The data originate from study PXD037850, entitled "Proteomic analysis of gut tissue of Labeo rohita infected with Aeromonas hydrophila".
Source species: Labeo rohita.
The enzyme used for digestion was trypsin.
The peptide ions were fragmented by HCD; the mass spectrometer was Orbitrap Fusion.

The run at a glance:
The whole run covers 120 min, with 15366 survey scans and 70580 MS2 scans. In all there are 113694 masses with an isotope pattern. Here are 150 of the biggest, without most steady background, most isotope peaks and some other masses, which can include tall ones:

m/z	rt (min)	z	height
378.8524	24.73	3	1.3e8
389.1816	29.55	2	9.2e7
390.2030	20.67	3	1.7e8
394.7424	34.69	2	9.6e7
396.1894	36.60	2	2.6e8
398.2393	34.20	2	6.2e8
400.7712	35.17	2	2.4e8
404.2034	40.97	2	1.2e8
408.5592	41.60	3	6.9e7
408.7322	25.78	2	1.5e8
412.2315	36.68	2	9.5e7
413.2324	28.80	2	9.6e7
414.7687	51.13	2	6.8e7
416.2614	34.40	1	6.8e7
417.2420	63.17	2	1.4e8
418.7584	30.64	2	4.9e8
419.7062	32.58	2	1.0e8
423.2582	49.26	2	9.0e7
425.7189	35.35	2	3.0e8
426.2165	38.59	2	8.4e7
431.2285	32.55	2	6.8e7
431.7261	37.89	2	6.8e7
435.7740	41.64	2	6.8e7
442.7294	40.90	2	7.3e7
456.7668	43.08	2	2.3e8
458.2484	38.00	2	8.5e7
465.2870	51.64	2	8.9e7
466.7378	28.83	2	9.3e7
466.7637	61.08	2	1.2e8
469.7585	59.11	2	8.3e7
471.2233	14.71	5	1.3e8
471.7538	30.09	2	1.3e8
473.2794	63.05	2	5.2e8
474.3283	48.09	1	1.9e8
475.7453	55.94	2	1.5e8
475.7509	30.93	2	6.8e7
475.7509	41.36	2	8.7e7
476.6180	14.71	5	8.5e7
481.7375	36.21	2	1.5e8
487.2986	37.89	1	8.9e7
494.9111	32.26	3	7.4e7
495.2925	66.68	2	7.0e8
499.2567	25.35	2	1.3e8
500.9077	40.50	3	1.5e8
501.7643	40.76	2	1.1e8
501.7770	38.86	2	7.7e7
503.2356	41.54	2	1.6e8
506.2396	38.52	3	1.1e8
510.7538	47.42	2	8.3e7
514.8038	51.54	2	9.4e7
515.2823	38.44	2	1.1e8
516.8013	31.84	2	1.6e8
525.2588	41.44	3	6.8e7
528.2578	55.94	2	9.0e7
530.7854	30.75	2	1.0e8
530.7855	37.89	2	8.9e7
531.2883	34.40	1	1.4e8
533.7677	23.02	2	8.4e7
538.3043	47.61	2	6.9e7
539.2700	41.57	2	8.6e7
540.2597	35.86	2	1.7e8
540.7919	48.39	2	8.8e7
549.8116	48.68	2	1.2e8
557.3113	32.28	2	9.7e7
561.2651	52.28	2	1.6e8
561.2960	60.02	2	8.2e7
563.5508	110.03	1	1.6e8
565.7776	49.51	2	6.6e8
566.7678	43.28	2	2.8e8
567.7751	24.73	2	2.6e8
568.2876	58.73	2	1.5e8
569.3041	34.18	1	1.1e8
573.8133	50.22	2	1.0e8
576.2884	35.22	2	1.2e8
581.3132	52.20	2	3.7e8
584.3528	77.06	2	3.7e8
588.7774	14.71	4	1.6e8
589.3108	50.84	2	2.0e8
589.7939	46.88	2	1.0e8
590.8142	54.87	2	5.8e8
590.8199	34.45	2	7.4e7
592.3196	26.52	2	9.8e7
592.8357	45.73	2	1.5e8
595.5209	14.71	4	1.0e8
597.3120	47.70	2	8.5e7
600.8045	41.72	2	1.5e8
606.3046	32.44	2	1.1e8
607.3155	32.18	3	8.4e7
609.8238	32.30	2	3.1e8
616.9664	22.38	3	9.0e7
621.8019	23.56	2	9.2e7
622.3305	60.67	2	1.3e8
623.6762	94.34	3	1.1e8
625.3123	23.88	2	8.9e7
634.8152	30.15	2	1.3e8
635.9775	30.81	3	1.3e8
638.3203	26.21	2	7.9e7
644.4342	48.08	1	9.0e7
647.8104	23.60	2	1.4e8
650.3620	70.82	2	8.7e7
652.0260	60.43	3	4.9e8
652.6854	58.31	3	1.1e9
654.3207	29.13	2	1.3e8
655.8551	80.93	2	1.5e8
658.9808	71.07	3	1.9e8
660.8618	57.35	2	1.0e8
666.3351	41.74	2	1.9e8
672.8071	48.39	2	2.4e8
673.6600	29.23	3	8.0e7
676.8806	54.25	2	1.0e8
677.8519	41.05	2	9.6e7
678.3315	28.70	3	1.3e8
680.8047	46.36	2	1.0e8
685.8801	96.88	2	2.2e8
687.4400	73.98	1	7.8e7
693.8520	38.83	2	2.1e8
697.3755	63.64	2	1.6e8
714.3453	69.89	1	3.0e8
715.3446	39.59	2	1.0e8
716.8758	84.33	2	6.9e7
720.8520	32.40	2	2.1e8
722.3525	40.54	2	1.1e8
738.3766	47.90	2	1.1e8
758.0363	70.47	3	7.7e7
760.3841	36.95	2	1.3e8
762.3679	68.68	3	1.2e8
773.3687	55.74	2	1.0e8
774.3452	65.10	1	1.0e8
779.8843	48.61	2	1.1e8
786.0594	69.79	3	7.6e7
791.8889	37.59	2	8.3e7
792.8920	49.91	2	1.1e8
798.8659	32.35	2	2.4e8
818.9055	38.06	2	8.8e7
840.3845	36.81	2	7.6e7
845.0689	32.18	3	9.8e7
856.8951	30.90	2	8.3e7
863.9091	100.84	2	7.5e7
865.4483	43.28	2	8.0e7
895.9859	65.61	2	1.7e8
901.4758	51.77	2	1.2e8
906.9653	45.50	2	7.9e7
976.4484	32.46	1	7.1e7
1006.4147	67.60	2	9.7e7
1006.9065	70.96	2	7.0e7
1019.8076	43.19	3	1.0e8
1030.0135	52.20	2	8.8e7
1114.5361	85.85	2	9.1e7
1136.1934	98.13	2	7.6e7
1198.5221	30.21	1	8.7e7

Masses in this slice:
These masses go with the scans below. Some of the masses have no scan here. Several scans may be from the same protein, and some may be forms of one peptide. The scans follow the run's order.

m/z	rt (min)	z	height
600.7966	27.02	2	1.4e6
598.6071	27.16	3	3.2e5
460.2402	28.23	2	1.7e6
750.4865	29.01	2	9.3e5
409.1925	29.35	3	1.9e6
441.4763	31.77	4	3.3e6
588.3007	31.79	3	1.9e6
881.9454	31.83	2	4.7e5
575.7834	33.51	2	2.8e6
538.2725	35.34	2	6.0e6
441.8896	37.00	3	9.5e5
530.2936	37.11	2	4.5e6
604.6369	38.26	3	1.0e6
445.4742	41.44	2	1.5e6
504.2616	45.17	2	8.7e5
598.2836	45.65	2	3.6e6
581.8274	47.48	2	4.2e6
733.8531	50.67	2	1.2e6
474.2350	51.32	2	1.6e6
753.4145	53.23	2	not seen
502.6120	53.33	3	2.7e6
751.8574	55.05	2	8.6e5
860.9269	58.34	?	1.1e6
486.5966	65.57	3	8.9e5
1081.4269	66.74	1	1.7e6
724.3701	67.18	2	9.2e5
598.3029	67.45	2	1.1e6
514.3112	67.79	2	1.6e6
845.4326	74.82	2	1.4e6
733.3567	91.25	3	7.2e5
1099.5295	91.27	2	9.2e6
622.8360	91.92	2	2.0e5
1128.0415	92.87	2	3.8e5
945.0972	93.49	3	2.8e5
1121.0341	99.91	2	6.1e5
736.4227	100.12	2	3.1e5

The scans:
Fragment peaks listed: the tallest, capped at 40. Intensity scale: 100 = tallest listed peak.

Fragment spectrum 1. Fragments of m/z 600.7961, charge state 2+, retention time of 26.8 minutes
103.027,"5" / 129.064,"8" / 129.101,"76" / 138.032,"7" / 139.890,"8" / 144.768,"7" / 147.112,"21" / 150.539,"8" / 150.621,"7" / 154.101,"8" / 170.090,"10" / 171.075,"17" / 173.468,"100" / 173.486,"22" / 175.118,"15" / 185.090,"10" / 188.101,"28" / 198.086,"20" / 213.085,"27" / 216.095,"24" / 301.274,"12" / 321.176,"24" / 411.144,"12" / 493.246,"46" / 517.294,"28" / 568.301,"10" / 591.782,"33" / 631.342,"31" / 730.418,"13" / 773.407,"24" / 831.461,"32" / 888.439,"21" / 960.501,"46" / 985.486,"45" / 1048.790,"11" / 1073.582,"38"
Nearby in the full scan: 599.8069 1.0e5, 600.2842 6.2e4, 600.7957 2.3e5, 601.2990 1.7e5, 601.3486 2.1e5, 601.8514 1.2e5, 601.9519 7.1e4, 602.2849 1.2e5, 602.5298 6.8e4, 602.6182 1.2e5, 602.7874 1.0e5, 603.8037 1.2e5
Shortlist:
#1 QSPDAANPVSSK (very strong, 99%)
Annotation:
y1	147.112
y3	321.176
y5	517.294
y6	631.342
y8	773.407
y9	888.439
y10	985.486
y10^2+	493.246
b2	216.095
y1-H2O	129.101
b2-H2O	198.086
b4-NH3	411.144
a2	188.101
p-H2O^2+	591.782
internal SP	185.090
internal PD	213.085
Another precursor seems to contribute: KLETVQTQVR (2+, m/z 601.35): y1 175.118, y6 730.418, y7 831.461, y8 960.501, y9 1073.582

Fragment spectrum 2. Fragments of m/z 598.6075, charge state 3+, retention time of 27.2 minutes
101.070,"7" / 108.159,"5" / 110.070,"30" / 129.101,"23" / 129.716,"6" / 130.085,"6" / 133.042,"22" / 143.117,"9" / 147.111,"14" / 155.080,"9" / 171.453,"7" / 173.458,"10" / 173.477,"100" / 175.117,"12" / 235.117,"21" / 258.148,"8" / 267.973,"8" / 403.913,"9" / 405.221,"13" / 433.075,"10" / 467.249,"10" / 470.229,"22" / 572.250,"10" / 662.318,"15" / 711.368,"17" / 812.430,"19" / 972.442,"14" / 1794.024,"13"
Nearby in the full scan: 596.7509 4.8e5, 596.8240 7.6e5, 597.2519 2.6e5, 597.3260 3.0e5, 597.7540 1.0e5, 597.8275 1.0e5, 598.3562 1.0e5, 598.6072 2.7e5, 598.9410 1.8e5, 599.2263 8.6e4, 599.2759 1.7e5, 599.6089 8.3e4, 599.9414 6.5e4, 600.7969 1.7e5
Shortlist:
#1 HPGIEQC(+57.02)C(+57.02)TLQGHEK (very strong, 99%)
Annotation:
y1	147.111
y4	470.229
y6	711.368
y8	972.442
b2	235.117
b4	405.221
b6	662.318
y1-H2O	129.101
y1-NH3	130.085
Imm-Q	101.070
Imm-H	110.070
Imm-C(cam)	133.042

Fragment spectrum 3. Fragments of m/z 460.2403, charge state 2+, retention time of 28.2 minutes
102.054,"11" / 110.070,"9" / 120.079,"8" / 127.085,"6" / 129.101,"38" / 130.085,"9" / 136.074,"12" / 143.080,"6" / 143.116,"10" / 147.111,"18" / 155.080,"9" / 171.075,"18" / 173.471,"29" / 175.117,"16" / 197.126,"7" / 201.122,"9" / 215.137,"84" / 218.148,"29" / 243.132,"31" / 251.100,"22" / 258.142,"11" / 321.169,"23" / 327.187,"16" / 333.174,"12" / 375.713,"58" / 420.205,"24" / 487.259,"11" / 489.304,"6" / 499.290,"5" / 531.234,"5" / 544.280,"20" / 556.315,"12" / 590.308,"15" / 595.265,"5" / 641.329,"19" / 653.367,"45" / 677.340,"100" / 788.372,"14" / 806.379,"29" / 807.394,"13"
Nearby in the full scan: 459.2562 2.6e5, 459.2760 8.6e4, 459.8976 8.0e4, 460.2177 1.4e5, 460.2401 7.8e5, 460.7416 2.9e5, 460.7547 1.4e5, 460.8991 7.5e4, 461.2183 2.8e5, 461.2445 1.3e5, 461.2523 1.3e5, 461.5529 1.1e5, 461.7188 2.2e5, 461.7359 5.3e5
Shortlist:
#1 LESGLSDAK (very strong, 99%)
Annotation:
y1	147.111
y2	218.148
y3	333.174
y4	420.205
y6	590.308
y7	677.340
y8	806.379
b2	243.132
y1-H2O	129.101
y1-NH3	130.085
y2-NH3	201.122
y5-H2O^2+	258.142
y8-H2O	788.372
a2	215.137
Imm-E	102.054

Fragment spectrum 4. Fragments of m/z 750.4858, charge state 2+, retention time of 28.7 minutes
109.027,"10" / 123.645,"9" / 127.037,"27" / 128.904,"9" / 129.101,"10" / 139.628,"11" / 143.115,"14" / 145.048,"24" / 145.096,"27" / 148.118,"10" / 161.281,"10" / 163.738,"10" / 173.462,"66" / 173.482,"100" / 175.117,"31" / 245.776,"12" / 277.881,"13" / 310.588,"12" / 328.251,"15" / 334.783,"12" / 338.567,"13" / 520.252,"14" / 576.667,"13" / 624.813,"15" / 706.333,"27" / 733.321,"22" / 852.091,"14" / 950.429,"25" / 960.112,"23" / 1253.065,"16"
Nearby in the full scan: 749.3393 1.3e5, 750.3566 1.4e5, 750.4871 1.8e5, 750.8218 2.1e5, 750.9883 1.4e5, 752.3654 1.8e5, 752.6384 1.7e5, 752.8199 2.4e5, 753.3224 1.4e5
Shortlist: unassigned

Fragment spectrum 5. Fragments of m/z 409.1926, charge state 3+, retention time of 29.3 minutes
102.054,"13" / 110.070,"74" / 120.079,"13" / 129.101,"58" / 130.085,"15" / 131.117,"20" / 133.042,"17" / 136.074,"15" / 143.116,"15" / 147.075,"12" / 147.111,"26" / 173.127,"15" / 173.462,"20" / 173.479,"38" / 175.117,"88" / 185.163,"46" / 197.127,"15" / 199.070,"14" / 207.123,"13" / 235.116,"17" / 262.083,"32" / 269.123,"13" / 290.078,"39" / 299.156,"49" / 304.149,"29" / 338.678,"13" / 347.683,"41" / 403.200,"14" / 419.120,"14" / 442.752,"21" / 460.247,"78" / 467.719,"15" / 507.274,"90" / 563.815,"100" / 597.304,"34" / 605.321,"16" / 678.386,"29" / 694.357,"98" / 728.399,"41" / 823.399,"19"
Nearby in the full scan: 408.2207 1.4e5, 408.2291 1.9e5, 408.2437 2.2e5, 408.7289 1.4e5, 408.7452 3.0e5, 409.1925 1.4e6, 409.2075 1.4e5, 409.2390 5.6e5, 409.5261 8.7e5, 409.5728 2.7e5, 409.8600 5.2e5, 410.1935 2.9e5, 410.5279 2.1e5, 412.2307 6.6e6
Shortlist:
#1 LC(+57.02)EEPHGIDR (very strong, 99%)
Annotation:
y1	175.117
y4	460.247
y5	597.304
y5^2+	299.156
y6	694.357
y6^2+	347.683
y7	823.399
y6-H2O^2+	338.678
y7-H2O^2+	403.200
y8-H2O^2+	467.719
internal C(+57.02)EE	419.120
Imm-E	102.054
Imm-H	110.070
Imm-C(cam)	133.042

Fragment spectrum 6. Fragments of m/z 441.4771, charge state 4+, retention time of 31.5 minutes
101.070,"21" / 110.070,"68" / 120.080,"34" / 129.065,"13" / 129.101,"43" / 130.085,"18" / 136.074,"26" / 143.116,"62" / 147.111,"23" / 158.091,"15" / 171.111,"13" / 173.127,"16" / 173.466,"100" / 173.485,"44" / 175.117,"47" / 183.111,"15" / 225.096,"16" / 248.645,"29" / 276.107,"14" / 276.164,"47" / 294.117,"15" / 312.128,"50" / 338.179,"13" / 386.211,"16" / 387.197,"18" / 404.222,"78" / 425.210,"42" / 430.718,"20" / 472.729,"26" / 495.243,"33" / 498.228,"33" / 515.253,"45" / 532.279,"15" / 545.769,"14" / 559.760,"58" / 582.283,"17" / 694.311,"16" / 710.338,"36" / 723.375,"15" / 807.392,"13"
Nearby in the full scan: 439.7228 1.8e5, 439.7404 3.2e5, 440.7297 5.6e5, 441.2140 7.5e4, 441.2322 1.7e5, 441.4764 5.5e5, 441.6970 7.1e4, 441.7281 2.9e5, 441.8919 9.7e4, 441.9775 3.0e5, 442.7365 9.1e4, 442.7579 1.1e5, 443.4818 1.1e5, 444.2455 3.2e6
Shortlist:
#1 SSHLVGAAHEELQQTR (very strong, 99%)
Annotation:
y1	175.117
y2	276.164
y3	404.222
y4	532.279
b3	312.128
b4	425.210
b8	723.375
b9^2+	430.718
b10^2+	495.243
b11^2+	559.760
y1-NH3	158.091
y3-H2O	386.211
y3-NH3	387.197
y4-NH3	515.253
b3-H2O	294.117
internal GA	129.065
internal SH	225.096
internal SHL	338.179
Imm-Q	101.070
Imm-H	110.070

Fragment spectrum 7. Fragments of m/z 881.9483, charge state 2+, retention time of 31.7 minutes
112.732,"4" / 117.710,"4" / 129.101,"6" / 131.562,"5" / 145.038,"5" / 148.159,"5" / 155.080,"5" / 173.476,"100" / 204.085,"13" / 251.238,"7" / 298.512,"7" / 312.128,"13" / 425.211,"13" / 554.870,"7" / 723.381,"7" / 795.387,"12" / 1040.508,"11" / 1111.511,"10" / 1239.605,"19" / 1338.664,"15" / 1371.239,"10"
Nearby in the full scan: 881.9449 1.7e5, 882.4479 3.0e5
Same neutral mass as scan 6, at another charge and at about the same time. The peaks in common include scan 6's b3, b4 and b8.
Shortlist:
#1 SSHLVGAAHEELQQTR (strong, 90%)
Annotation:
y8	1040.508
y11	1239.605
y12	1338.664
b3	312.128
b4	425.211
b8	723.381

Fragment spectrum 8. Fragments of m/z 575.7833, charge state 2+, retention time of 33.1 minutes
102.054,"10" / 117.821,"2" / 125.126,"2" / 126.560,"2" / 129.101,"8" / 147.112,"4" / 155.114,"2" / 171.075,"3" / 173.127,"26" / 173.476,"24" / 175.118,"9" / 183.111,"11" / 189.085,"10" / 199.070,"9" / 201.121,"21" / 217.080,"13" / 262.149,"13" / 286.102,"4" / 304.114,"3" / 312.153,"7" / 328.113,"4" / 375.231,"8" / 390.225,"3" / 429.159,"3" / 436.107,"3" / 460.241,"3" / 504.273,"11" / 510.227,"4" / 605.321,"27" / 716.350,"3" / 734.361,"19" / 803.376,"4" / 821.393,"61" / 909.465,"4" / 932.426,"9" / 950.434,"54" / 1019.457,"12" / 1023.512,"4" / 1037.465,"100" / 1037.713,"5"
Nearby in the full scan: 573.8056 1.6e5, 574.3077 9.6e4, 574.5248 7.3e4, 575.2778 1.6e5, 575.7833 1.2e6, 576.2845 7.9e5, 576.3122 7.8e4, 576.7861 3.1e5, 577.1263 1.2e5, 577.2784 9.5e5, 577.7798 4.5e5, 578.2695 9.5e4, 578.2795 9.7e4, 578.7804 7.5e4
Shortlist:
#1 ISESETEISR (very strong, 99%)
Annotation:
y1	175.118
y2	262.149
y3	375.231
y4	504.273
y5	605.321
y6	734.361
y7	821.393
y8	950.434
y9	1037.465
b2	201.121
y6-H2O	716.350
y7-H2O	803.376
y8-H2O	932.426
y9-H2O	1019.457
y9-H2O^2+	510.227
b2-H2O	183.111
b3-H2O	312.153
a2	173.127
internal SE-CO	189.085
internal SE-H2O	199.070
internal SE	217.080
internal SES-H2O	286.102
internal SES	304.114
Imm-E	102.054

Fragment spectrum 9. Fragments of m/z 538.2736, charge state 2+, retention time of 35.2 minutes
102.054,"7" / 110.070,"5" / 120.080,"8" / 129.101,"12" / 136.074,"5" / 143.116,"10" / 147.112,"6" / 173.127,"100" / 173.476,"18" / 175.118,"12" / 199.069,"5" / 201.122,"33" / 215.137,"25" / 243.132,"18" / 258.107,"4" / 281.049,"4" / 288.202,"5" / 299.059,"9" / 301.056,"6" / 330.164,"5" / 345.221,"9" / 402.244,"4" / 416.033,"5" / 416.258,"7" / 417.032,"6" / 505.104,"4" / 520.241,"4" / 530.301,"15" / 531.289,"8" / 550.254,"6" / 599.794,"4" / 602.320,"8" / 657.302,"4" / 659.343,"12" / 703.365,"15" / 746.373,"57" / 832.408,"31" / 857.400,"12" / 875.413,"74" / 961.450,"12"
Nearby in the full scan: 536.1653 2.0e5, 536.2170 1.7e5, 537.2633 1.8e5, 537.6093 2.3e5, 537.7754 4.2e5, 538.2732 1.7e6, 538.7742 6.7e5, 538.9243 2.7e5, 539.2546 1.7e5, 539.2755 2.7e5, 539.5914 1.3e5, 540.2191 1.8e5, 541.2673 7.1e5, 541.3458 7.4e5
Shortlist:
#1 SLESENAGLR (very strong, 99%)
Annotation:
y1	175.118
y2	288.202
y3	345.221
y4	416.258
y5	530.301
y6	659.343
y7	746.373
y8	875.413
b2	201.122
b3	330.164
y8-H2O	857.400
a2	173.127
Imm-E	102.054
Another precursor seems to contribute: LEETAENLR (2+, m/z 537.78): b2 243.132, y3 402.244, y5 602.320, y6 703.365, y7 832.408, y8 961.450

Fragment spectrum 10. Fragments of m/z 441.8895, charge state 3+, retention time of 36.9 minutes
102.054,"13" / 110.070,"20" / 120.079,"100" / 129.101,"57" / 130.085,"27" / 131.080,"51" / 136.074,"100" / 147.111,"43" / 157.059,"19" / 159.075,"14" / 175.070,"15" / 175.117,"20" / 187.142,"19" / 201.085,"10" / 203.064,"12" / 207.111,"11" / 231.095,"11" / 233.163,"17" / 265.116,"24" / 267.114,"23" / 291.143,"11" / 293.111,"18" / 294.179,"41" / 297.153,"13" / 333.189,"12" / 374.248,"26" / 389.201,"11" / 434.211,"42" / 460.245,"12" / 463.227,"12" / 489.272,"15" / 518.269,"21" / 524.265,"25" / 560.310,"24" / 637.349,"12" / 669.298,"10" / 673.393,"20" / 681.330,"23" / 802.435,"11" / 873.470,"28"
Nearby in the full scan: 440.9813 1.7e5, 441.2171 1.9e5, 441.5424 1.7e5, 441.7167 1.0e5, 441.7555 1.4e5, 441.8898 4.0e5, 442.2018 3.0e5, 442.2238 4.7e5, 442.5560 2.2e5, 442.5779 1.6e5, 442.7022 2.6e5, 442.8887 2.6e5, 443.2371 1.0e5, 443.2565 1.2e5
Shortlist:
#1 SAYEAELADARK (very strong, 99%)
Annotation:
y1	147.111
y3	374.248
y4	489.272
y5	560.310
y6	673.393
y7	802.435
y8	873.470
b2	159.075
y1-H2O	129.101
y1-NH3	130.085
a2	131.080
Imm-E	102.054
Imm-Y	136.074

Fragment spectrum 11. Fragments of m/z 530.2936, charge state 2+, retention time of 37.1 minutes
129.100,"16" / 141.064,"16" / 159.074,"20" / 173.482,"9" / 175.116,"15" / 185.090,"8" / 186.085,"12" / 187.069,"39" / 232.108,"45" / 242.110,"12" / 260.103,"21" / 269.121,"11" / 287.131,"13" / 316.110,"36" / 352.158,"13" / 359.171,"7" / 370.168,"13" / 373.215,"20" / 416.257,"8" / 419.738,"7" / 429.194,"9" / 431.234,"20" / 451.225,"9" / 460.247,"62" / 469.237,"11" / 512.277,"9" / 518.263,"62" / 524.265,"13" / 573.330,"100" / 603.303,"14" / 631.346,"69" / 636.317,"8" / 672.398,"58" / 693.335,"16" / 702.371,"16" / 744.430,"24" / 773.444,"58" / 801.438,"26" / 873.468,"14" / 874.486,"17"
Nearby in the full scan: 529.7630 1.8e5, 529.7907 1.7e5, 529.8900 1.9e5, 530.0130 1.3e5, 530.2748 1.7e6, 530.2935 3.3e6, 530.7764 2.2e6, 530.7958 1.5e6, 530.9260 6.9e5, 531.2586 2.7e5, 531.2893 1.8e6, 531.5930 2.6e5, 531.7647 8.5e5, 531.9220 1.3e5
Shortlist:
#1 GGATTVLSPTR (very strong, 99%)
Annotation:
y1	175.116
y3	373.215
y4	460.247
y5	573.330
y6	672.398
y7	773.444
y8	874.486
b3	186.085
b4	287.131
b4-H2O	269.121
b5-H2O	370.168
b6-H2O	469.237
internal SP	185.090
Another precursor seems to contribute: C(+57.02)VVVGDGAVGK (2+, m/z 530.78): b2 260.103, b3 359.171, y7 603.303, y8 702.371, y9 801.438

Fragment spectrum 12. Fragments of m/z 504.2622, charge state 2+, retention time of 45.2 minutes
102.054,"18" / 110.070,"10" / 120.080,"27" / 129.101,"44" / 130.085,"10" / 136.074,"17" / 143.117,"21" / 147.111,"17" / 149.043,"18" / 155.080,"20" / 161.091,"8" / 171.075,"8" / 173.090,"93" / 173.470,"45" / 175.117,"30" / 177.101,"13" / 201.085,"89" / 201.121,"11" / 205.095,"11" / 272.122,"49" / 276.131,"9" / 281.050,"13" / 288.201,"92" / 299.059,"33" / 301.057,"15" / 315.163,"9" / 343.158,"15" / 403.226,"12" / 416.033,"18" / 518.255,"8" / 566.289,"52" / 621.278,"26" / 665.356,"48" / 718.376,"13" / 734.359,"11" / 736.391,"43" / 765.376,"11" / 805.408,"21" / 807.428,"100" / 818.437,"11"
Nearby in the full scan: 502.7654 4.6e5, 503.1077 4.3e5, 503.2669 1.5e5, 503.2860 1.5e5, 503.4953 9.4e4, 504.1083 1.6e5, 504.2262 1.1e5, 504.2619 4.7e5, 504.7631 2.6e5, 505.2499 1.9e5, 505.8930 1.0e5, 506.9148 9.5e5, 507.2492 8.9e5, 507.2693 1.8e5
Shortlist:
#1 AEAAVYDIR (very strong, 99%)
Annotation:
y1	175.117
y2	288.201
y3	403.226
y4	566.289
y5	665.356
y6	736.391
y7	807.428
b2	201.085
b3	272.122
b4	343.158
y6-H2O	718.376
a2	173.090
a4	315.163
Imm-E	102.054
Imm-Y	136.074

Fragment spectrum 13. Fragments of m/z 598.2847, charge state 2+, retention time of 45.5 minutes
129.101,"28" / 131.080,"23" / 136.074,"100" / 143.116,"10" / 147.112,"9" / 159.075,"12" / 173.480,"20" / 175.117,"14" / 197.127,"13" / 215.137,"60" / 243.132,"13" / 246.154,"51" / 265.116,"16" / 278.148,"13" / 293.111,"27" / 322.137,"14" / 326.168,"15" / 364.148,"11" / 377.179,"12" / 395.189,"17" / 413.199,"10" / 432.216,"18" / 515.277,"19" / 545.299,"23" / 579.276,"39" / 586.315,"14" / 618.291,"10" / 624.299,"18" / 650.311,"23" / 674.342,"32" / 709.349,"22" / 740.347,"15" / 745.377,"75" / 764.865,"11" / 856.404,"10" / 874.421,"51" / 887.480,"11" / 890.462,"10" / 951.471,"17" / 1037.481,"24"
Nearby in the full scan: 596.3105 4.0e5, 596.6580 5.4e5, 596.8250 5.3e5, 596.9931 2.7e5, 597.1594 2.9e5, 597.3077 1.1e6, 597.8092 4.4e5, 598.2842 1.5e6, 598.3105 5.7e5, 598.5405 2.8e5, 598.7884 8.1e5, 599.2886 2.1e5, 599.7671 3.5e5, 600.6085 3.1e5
Against scan 10, this peptide measures about 128.09 Da lighter. The peaks in common include scan 10's b2. Shifted by that mass: scan 10's y3 to 246.154 (y2 here), y5 to 432.216 (y4 here), y6 to 545.299 (y5 here), y7 to 674.342 (y6 here), y8 to 745.377 (y7 here).
Shortlist:
#1 SAYEAELADAR (very strong, 99%)
Annotation:
y1	175.117
y2	246.154
y4	432.216
y5	545.299
y6	674.342
y7	745.377
y8	874.421
y9	1037.481
b2	159.075
b3	322.137
y8-H2O	856.404
a2	131.080
internal EL-CO	215.137
internal EL	243.132
internal YE-CO	265.116
internal YE	293.111
internal AYE	364.148
Imm-Y	136.074

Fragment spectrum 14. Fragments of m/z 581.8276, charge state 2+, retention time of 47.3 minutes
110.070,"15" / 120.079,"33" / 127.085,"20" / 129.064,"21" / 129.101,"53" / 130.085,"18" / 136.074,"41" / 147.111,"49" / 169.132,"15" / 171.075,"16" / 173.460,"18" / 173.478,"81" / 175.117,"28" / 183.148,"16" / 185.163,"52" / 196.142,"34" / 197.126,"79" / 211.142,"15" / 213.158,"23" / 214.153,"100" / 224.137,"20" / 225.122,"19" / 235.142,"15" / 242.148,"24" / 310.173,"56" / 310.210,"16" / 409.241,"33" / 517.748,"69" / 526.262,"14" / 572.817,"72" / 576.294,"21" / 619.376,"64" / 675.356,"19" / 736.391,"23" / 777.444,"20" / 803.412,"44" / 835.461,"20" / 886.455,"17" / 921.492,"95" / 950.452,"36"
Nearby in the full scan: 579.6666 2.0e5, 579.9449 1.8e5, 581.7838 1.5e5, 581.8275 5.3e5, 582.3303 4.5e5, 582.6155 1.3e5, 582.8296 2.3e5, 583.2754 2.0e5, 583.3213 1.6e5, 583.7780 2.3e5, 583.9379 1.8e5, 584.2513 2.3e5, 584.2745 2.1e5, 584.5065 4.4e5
Shortlist:
#1 QIGSGTPIVYK (very strong, 99%)
Annotation:
y1	147.111
y2	310.173
y3	409.241
y5	619.376
y7	777.444
y9	921.492
b2	242.148
y1-H2O	129.101
y1-NH3	130.085
b2-H2O	224.137
b2-NH3	225.122
b6-H2O	526.262
b8-H2O	736.391
b9-H2O	835.461
a2	214.153
p-H2O^2+	572.817
internal PI-CO	183.148
internal IV-CO	185.163
internal PI	211.142
internal IV	213.158
internal PIV	310.210
Imm-Y	136.074

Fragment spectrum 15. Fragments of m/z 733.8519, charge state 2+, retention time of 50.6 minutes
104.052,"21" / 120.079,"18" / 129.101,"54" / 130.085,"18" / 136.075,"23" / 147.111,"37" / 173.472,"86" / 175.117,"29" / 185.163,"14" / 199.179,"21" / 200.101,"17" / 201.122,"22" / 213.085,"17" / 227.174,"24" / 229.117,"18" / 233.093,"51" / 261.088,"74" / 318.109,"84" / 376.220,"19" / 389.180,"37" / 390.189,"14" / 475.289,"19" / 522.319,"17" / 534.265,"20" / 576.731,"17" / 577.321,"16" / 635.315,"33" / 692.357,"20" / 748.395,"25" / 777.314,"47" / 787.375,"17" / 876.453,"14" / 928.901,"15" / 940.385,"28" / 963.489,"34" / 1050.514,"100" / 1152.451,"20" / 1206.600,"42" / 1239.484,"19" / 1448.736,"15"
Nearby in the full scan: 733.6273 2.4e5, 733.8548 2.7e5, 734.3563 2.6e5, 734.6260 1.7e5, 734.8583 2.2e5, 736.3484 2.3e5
Shortlist:
#1 MEGVSSQLTQMQK (very strong, 99%)
Annotation:
y1	147.111
y4	534.265
y5	635.315
y6	748.395
y7	876.453
y8	963.489
y9	1050.514
y11	1206.600
b2	261.088
b3	318.109
y1-H2O	129.101
y1-NH3	130.085
y3-NH3	389.180
a2	233.093
Imm-M	104.052

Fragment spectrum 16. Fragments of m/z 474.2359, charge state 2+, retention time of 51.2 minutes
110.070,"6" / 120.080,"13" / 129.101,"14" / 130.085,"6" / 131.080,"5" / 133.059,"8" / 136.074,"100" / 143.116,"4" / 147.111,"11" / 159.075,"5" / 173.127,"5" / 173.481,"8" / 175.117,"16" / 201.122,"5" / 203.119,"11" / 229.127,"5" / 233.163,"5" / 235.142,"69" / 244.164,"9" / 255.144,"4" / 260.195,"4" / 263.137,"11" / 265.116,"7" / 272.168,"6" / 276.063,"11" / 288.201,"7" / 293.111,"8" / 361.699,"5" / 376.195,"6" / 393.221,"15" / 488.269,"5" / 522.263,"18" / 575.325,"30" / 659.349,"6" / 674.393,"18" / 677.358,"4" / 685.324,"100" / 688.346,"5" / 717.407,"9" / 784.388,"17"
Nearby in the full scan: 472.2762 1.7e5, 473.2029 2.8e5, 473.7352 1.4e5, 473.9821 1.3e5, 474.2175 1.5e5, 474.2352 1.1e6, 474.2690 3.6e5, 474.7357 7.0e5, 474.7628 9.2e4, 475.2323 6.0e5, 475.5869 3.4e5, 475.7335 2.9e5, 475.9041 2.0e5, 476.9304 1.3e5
Shortlist:
#1 YVYEFAR (very strong, 99%)
Annotation:
y1	175.117
y3	393.221
y4	522.263
y5	685.324
y6	784.388
b2	263.137
y2-NH3	229.127
y3-NH3	376.195
a2	235.142
internal YE-CO	265.116
internal YE	293.111
Imm-F	120.080
Imm-Y	136.074

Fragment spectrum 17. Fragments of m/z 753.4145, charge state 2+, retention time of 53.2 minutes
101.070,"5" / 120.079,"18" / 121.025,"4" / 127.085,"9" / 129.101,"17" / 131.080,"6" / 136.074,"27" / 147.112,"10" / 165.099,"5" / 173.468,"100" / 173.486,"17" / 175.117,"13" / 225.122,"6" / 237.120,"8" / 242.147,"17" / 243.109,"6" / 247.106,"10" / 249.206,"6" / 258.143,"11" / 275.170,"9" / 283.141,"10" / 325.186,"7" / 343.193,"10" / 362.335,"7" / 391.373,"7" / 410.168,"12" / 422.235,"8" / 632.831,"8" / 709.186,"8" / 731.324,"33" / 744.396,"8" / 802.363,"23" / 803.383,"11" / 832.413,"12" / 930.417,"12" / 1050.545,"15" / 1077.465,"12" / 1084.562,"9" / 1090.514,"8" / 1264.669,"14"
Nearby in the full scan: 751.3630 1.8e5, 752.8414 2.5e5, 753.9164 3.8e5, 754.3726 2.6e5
Shortlist:
#1 IQTLKEELEFQK (very strong, 99%)
Annotation:
y1	147.112
y2	275.170
y3	422.235
y8	1050.545
y10	1264.669
y10^2+	632.831
b2	242.147
b3	343.193
b9	1084.562
y1-H2O	129.101
y2-NH3	258.143
b2-NH3	225.122
b3-H2O	325.186
p-H2O^2+	744.396
Imm-Q	101.070
Imm-F	120.079

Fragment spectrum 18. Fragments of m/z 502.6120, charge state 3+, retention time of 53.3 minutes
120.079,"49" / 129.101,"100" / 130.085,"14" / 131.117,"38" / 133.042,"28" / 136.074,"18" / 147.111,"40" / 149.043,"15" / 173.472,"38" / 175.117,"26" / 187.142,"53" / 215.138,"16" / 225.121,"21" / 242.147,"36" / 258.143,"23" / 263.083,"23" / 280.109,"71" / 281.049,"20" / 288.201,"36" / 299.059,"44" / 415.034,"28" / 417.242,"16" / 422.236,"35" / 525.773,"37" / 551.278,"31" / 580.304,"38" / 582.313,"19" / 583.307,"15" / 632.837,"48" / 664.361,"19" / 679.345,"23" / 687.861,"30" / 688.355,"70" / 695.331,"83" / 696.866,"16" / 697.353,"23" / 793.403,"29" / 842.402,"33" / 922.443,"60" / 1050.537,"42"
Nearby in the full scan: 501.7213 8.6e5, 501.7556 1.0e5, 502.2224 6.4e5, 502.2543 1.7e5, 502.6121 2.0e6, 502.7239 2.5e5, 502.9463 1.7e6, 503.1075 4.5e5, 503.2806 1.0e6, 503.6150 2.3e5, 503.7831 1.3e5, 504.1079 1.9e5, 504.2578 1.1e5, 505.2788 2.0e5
Same neutral mass as scan 17, in a different charge state and at about the same time. Recurring here: that scan's b2, y1, y3, y8 and y10^2+.
Shortlist:
#1 IQTLKEELEFQK (very strong, 99%)
Annotation:
y1	147.111
y3	422.236
y4	551.278
y5	664.361
y6	793.403
y7	922.443
y8	1050.537
y8^2+	525.773
y9^2+	582.313
y10^2+	632.837
y11^2+	696.866
b2	242.147
y1-H2O	129.101
y1-NH3	130.085
y2-NH3	258.143
y11-H2O^2+	687.861
y11-NH3^2+	688.355
b2-NH3	225.121
internal TL-CO	187.142
internal TL	215.138
Imm-F	120.079

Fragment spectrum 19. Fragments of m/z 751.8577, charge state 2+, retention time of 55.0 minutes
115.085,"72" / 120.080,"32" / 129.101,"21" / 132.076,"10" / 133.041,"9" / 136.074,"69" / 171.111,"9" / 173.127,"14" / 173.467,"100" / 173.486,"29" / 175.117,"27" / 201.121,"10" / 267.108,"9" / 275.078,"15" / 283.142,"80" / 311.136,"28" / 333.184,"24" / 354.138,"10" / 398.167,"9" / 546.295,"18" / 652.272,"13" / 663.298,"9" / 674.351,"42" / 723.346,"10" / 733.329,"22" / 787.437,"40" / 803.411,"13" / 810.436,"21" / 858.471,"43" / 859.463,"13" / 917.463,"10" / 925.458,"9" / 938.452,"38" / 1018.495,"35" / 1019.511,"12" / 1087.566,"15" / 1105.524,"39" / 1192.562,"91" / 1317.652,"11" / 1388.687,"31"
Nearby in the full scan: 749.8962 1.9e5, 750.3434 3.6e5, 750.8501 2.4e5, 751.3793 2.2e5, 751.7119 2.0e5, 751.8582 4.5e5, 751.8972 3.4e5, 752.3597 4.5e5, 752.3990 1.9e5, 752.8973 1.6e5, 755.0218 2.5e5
Shortlist:
#1 YFSSC(+57.02)ALQNVSAR (very strong, 99%)
Annotation:
y1	175.117
y3	333.184
y5	546.295
y6	674.351
y7	787.437
y8	858.471
y9	1018.495
y10	1105.524
y11	1192.562
b2	311.136
b3	398.167
a2	283.142
Imm-F	120.080
Imm-C(cam)	133.041
Imm-Y	136.074

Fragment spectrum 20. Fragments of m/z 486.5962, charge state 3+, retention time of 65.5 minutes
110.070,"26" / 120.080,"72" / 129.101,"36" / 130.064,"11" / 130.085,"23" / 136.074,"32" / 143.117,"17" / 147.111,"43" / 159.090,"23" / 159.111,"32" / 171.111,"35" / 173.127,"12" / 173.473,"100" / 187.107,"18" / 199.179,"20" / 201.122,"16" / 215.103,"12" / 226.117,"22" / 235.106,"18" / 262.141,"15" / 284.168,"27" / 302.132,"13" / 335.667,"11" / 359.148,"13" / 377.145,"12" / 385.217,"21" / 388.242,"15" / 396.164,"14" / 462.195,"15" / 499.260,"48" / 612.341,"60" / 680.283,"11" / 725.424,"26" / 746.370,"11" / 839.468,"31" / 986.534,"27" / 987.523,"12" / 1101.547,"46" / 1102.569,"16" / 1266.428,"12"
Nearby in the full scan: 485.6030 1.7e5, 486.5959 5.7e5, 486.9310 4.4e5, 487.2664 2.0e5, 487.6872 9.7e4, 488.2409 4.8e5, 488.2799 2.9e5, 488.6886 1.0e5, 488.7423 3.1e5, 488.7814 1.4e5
Shortlist:
#1 LGSVDFNLLNTHK (very strong, 99%)
Annotation:
y1	147.111
y2	284.168
y3	385.217
y4	499.260
y5	612.341
y6	725.424
y7	839.468
y8	986.534
b2	171.111
y1-H2O	129.101
y1-NH3	130.085
a2	143.117
internal SV-CO	159.111
internal SV	187.107
internal VD	215.103
internal SVD	302.132
internal DFN	377.145
Imm-H	110.070
Imm-F	120.080

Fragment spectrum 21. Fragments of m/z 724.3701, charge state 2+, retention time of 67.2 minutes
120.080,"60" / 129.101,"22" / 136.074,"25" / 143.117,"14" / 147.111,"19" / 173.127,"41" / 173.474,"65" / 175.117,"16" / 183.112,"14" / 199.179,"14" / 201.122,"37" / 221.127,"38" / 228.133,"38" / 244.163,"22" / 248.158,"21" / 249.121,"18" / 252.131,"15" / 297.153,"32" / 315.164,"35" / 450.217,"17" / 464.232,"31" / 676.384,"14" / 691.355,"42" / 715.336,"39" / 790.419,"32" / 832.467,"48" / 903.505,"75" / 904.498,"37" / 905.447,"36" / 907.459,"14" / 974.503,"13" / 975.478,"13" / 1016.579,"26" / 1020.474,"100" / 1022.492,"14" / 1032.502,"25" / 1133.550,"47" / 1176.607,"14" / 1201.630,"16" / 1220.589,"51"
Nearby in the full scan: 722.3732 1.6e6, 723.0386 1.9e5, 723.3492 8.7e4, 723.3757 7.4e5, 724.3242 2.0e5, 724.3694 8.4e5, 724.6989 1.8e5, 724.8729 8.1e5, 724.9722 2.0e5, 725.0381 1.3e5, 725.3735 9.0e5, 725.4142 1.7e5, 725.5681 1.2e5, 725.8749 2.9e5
Shortlist:
#1 GGLSLDDVNLSETK (very strong, 99%)
Annotation:
y1	147.111
y2	248.158
y4	464.232
y6	691.355
y7	790.419
y8	905.447
y9	1020.474
y10	1133.550
y11	1220.589
b3	228.133
b4	315.164
y1-H2O	129.101
b4-H2O	297.153
Another precursor seems to contribute: GTNC(+57.02)IAGVLIDSTK (2+, m/z 724.87): y4 450.217, y6 676.384, y8 832.467, y9 903.505

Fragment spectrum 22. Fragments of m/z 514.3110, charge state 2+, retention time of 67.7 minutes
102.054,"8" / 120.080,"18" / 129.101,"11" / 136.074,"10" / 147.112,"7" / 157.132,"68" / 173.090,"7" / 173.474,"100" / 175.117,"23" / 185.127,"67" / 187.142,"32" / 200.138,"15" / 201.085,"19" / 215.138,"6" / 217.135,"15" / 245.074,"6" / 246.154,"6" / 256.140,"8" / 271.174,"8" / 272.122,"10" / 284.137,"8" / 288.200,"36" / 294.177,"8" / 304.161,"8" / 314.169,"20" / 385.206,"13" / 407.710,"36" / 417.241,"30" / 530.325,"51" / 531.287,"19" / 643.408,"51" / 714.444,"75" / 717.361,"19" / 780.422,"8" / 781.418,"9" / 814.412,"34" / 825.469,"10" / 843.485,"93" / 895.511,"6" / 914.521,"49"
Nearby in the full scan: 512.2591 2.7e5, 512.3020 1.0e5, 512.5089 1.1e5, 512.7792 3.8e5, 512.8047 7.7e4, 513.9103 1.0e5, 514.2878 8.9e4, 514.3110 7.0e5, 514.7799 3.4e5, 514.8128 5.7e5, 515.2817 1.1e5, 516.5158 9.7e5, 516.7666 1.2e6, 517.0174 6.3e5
Shortlist:
#1 LAEALIELR (very strong, 99%)
Annotation:
y1	175.117
y2	288.200
y3	417.241
y4	530.325
y5	643.408
y6	714.444
y7	843.485
y8	914.521
b2	185.127
b3	314.169
b4	385.206
y2-NH3	271.174
y7-H2O	825.469
a2	157.132
internal AE-CO	173.090
internal AE	201.085
internal AEA	272.122
Imm-E	102.054

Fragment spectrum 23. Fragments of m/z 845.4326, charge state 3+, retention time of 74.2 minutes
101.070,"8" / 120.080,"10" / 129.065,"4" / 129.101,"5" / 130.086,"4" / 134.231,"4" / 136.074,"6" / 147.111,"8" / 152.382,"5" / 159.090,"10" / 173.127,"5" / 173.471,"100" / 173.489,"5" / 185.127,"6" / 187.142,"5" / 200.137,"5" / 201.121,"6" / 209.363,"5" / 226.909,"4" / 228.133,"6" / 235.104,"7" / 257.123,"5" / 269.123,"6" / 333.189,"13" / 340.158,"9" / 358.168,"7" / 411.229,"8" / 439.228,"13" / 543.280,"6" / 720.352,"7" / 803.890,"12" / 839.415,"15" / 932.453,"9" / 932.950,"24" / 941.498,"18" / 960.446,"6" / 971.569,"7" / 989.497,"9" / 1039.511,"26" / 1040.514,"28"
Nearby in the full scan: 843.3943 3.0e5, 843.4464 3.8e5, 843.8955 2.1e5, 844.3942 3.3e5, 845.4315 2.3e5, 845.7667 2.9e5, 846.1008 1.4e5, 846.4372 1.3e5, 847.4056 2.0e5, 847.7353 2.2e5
Shortlist:
#1 AGQTVTIWAAGAGGTHNPPSDLVWK (strong, 90%)
Annotation:
y1	147.111
y2	333.189
y8	941.498
y16^2+	803.890
y17^2+	839.415
y18^2+	932.453
y20^2+	1039.511
b2	129.065
b3	257.123
b4	358.168
y1-H2O	129.101
y1-NH3	130.086
b4-H2O	340.158
b5-H2O	439.228
a2	101.070
Imm-W	159.090

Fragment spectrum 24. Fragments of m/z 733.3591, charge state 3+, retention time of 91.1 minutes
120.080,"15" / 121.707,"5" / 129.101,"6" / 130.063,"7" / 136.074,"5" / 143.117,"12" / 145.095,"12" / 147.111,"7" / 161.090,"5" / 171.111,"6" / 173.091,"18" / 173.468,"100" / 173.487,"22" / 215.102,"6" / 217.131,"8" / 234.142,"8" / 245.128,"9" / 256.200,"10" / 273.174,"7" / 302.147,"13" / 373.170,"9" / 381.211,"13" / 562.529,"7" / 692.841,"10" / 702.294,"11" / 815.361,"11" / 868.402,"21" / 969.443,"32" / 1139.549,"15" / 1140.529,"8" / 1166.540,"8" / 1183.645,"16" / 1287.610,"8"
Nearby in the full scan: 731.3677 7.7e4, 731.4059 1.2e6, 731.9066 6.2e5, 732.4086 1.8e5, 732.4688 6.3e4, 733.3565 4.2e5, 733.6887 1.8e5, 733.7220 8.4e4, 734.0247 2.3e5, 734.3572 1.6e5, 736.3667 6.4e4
Shortlist:
#1 TAEAVDDIPFGITSDDAVFSK (strong, 90%)
Annotation:
y1	147.111
y2	234.142
y3	381.211
y8	868.402
y9	969.443
y11	1139.549
b2	173.091
b4	373.170
b7	702.294
b8	815.361
y1-H2O	129.101
a2	145.095
internal PFG	302.147
Imm-F	120.080

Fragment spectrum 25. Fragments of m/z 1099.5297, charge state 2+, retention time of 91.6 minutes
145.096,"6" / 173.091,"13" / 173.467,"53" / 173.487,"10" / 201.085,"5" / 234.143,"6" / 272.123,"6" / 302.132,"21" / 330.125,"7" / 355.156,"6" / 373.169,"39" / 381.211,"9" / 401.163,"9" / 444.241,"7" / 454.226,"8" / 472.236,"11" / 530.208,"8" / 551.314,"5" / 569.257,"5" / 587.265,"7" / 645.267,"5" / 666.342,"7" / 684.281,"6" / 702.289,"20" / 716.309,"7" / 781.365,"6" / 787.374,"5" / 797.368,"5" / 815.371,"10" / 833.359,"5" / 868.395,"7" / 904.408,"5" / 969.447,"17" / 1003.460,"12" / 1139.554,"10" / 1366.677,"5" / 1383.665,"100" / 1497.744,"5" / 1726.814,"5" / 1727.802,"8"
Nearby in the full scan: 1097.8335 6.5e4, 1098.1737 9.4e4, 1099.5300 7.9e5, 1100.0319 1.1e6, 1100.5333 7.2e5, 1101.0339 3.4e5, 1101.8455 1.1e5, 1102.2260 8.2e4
Same neutral mass as scan 24, in a different charge state and at about the same time. Recurring here: that scan's b4, b7, b8, y2, y3, y8, y9 and y11.
Shortlist:
#1 TAEAVDDIPFGITSDDAVFSK (very strong, 99%)
Annotation:
y2	234.143
y3	381.211
y5	551.314
y6	666.342
y7	781.365
y8	868.395
y9	969.447
y11	1139.554
y13	1383.665
y16	1726.814
b2	173.091
b3	302.132
b4	373.169
b5	472.236
b6	587.265
b7	702.289
b8	815.371
b4-H2O	355.156
b5-H2O	454.226
b6-H2O	569.257
b7-H2O	684.281
b8-H2O	797.368
a2	145.096
a5	444.241
a8	787.374
internal AE	201.085
internal AEA	272.123
internal VDD	330.125
internal AVDD	401.163

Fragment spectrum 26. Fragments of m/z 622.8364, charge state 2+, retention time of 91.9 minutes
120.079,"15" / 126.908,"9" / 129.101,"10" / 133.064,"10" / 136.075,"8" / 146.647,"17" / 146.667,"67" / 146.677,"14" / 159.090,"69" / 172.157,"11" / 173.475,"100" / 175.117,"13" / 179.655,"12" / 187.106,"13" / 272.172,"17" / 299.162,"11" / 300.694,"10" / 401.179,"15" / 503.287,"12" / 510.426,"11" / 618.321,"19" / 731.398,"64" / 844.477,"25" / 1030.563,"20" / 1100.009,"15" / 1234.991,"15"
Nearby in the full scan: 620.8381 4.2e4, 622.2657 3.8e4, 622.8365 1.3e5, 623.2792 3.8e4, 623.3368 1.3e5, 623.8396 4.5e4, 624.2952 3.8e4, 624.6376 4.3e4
Shortlist:
#1 DVWIIDLSQR (very strong, 99%)
Annotation:
y1	175.117
y4	503.287
y5	618.321
y6	731.398
y7	844.477
y8	1030.563
b3	401.179
a2	187.106
Imm-W	159.090

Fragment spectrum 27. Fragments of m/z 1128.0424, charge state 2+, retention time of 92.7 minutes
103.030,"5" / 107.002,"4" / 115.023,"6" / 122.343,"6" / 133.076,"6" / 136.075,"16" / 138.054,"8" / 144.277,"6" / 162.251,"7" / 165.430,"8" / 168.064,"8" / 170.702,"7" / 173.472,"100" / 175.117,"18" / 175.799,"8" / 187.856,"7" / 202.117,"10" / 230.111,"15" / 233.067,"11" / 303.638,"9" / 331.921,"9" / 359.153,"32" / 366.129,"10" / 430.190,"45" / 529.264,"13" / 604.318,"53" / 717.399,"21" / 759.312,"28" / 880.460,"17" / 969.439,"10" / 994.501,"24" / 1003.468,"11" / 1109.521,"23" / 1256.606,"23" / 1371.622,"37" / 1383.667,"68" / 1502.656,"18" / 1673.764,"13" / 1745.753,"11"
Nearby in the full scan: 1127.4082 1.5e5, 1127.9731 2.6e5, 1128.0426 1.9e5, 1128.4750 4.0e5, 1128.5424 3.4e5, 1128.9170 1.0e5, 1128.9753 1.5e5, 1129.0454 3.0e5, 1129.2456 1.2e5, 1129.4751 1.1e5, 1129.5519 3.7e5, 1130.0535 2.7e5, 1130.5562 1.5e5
Shortlist:
#1 (+57.02)-TAEAVDDIPFGITSDDAVFSK (weak, 40%)
Annotation:
y13	1383.667
b2	230.111
b3	359.153
b4	430.190
b5	529.264
b7	759.312
b9	969.439
a2	202.117

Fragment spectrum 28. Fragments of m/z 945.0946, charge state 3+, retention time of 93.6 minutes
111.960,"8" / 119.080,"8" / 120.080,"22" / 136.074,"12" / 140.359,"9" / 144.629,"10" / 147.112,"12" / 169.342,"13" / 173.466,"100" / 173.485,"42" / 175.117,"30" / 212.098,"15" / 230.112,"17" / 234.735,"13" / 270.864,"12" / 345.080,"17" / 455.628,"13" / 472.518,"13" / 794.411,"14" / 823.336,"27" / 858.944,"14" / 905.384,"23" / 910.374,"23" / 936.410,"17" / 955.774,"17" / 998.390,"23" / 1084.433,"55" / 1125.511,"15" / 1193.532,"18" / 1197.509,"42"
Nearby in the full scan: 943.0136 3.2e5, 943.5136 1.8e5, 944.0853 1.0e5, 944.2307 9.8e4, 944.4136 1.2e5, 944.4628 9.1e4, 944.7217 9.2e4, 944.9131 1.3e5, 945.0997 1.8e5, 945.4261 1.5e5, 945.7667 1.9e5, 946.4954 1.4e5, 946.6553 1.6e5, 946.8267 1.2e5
Shortlist:
#1 TQNSWGSGDLFQTTLISSSGEEMAMR (strong, 90%)
Annotation:
y1	175.117
y7	823.336
y8	910.374
y10	1084.433
y11	1197.509
b2	230.112
b2-H2O	212.098
Imm-F	120.080

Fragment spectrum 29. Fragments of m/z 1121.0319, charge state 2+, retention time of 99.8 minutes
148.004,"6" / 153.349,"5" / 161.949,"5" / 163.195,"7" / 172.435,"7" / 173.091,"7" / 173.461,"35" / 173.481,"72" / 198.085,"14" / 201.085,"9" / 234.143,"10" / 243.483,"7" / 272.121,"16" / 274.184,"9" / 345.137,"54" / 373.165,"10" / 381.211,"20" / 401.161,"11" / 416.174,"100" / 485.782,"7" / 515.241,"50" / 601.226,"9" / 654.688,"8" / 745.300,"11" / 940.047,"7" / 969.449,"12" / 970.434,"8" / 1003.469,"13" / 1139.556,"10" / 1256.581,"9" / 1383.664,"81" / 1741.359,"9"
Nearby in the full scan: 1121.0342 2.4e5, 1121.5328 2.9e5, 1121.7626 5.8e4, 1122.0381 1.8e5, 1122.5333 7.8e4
Shortlist:
#1 (+43.01)-TAEAVDDIPFGITSDDAVFSK (weak, 40%)
Annotation:
y2	234.143
y3	381.211
y9	969.449
y11	1139.556
y13	1383.664
b3	345.137
b4	416.174
b5	515.241
b7	745.300
b2-H2O	198.085
internal AE-CO	173.091
internal AE	201.085
internal AEA	272.121
internal AVDD	401.161

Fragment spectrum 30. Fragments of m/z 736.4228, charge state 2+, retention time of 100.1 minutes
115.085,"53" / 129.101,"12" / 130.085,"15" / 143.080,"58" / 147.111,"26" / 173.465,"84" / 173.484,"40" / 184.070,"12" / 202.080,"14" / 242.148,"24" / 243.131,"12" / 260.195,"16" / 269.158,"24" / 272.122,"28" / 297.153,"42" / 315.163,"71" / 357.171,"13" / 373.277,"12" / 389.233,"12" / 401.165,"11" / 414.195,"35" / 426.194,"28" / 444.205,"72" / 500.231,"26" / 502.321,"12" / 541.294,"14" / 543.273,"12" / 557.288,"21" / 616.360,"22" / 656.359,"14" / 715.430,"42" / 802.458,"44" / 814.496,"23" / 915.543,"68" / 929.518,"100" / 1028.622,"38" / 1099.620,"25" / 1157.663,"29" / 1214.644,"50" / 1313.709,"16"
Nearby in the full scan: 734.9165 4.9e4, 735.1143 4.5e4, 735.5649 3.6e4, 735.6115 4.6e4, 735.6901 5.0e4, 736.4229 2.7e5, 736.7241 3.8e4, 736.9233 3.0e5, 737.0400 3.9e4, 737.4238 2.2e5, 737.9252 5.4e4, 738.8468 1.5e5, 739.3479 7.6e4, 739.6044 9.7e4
Shortlist:
#1 KAEEVLSVILNEK (strong, 90%)
Annotation:
y1	147.111
y5	616.360
y6	715.430
y7	802.458
y8	915.543
b5	557.288
y1-H2O	129.101
y1-NH3	130.085

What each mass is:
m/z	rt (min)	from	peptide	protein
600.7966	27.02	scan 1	QSPDAANPVSSK	Vitamin D-binding protein (A0ABQ8MNP1)
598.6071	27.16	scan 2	HPGIEQC(+57.02)C(+57.02)TLQGHEK	Vitamin D-binding protein (A0ABQ8MNP1)
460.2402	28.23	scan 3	LESGLSDAK	Lamin-A-like protein (A0A498NJ74)
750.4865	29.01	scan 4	no label	-
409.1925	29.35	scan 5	LC(+57.02)EEPHGIDR	Vitamin D-binding protein (A0ABQ8MNP1)
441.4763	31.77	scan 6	SSHLVGAAHEELQQTR	Lamin-A-like protein (A0A498NJ74)
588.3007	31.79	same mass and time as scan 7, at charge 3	SSHLVGAAHEELQQTR	Lamin-A-like protein (A0A498NJ74)
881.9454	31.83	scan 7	SSHLVGAAHEELQQTR	Lamin-A-like protein (A0A498NJ74)
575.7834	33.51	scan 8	ISESETEISR	Lamin-A-like protein (A0A498NJ74)
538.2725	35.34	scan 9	SLESENAGLR	Lamin-A-like protein (A0A498NJ74)
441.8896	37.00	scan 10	SAYEAELADARK	Lamin-A-like protein (A0A498NJ74)
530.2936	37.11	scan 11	GGATTVLSPTR	Lamin-A-like protein (A0A498NJ74)
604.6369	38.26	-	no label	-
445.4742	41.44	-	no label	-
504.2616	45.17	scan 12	AEAAVYDIR	Dehydrogenase reductase SDR family member 13-like protein (A0A498LHI3)
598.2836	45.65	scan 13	SAYEAELADAR	Lamin-A-like protein (A0A498NJ74)
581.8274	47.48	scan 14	QIGSGTPIVYK	Lamin-A-like protein (A0A498NJ74)
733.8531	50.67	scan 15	MEGVSSQLTQMQK	Lamin-A-like protein (A0A498NJ74)
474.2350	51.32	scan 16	YVYEFAR	Vitamin D-binding protein (A0ABQ8MNP1)
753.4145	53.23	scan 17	IQTLKEELEFQK	Lamin-A-like protein (A0A498NJ74)
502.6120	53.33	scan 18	IQTLKEELEFQK	Lamin-A-like protein (A0A498NJ74)
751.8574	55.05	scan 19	YFSSC(+57.02)ALQNVSAR	Dehydrogenase reductase SDR family member 13-like protein (A0A498LHI3)
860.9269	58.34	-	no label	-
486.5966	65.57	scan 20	LGSVDFNLLNTHK	Dehydrogenase reductase SDR family member 13-like protein (A0A498LHI3)
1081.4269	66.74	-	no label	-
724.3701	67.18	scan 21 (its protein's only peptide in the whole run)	GGLSLDDVNLSETK	Meprin A subunit beta-like protein (A0A498M7R7) (rests on one peptide)
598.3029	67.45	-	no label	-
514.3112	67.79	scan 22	LAEALIELR	Lamin-A-like protein (A0A498NJ74)
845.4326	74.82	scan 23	AGQTVTIWAAGAGGTHNPPSDLVWK	Lamin-A-like protein (A0A498NJ74)
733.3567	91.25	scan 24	TAEAVDDIPFGITSDDAVFSK	protein disulfide-isomerase (A0A498M105)
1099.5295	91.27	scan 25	TAEAVDDIPFGITSDDAVFSK	protein disulfide-isomerase (A0A498M105)
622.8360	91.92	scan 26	DVWIIDLSQR	Nucleotide-binding oligomerization domain-containing protein 1 (A0ABQ8MW60)
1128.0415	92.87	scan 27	(+57.02)-TAEAVDDIPFGITSDDAVFSK (only a guess)	protein disulfide-isomerase (A0A498M105), if the peptide is right
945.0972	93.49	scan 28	TQNSWGSGDLFQTTLISSSGEEMAMR	Lamin-A-like protein (A0A498NJ74)
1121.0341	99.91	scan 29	(+43.01)-TAEAVDDIPFGITSDDAVFSK (only a guess)	protein disulfide-isomerase (A0A498M105), if the peptide is right
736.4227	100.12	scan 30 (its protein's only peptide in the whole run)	KAEEVLSVILNEK	Sorbin and SH3 domain-containing protein 2 (A0ABQ8N2D4) (rests on one peptide)

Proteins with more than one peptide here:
- Scans 1, 2, 5 and 16: 4 peptides of Vitamin D-binding protein (H4Q32_002668, A0ABQ8MNP1). These scans cover residues 103-117, 157-163 and 317-338 of its 463 residues.
- Scans 3, 6, 7, 8, 9, 10, 11, 13, 14, 15, 17, 18, 22, 23 and 28: 13 peptides of Lamin-A-like protein (ROHU_016824, A0A498NJ74). These scans cover residues 12-22, 48-57, 60-69, 76-87, 169-177, 194-205, 238-246, 278-293, 296-308, 490-500 and 509-559 of its 585 residues.
- Scans 12, 19 and 20: 3 peptides of Dehydrogenase reductase SDR family member 13-like protein (ROHU_011870, A0A498LHI3). These scans cover residues 276-284, 378-390 and 488-500 of its 547 residues.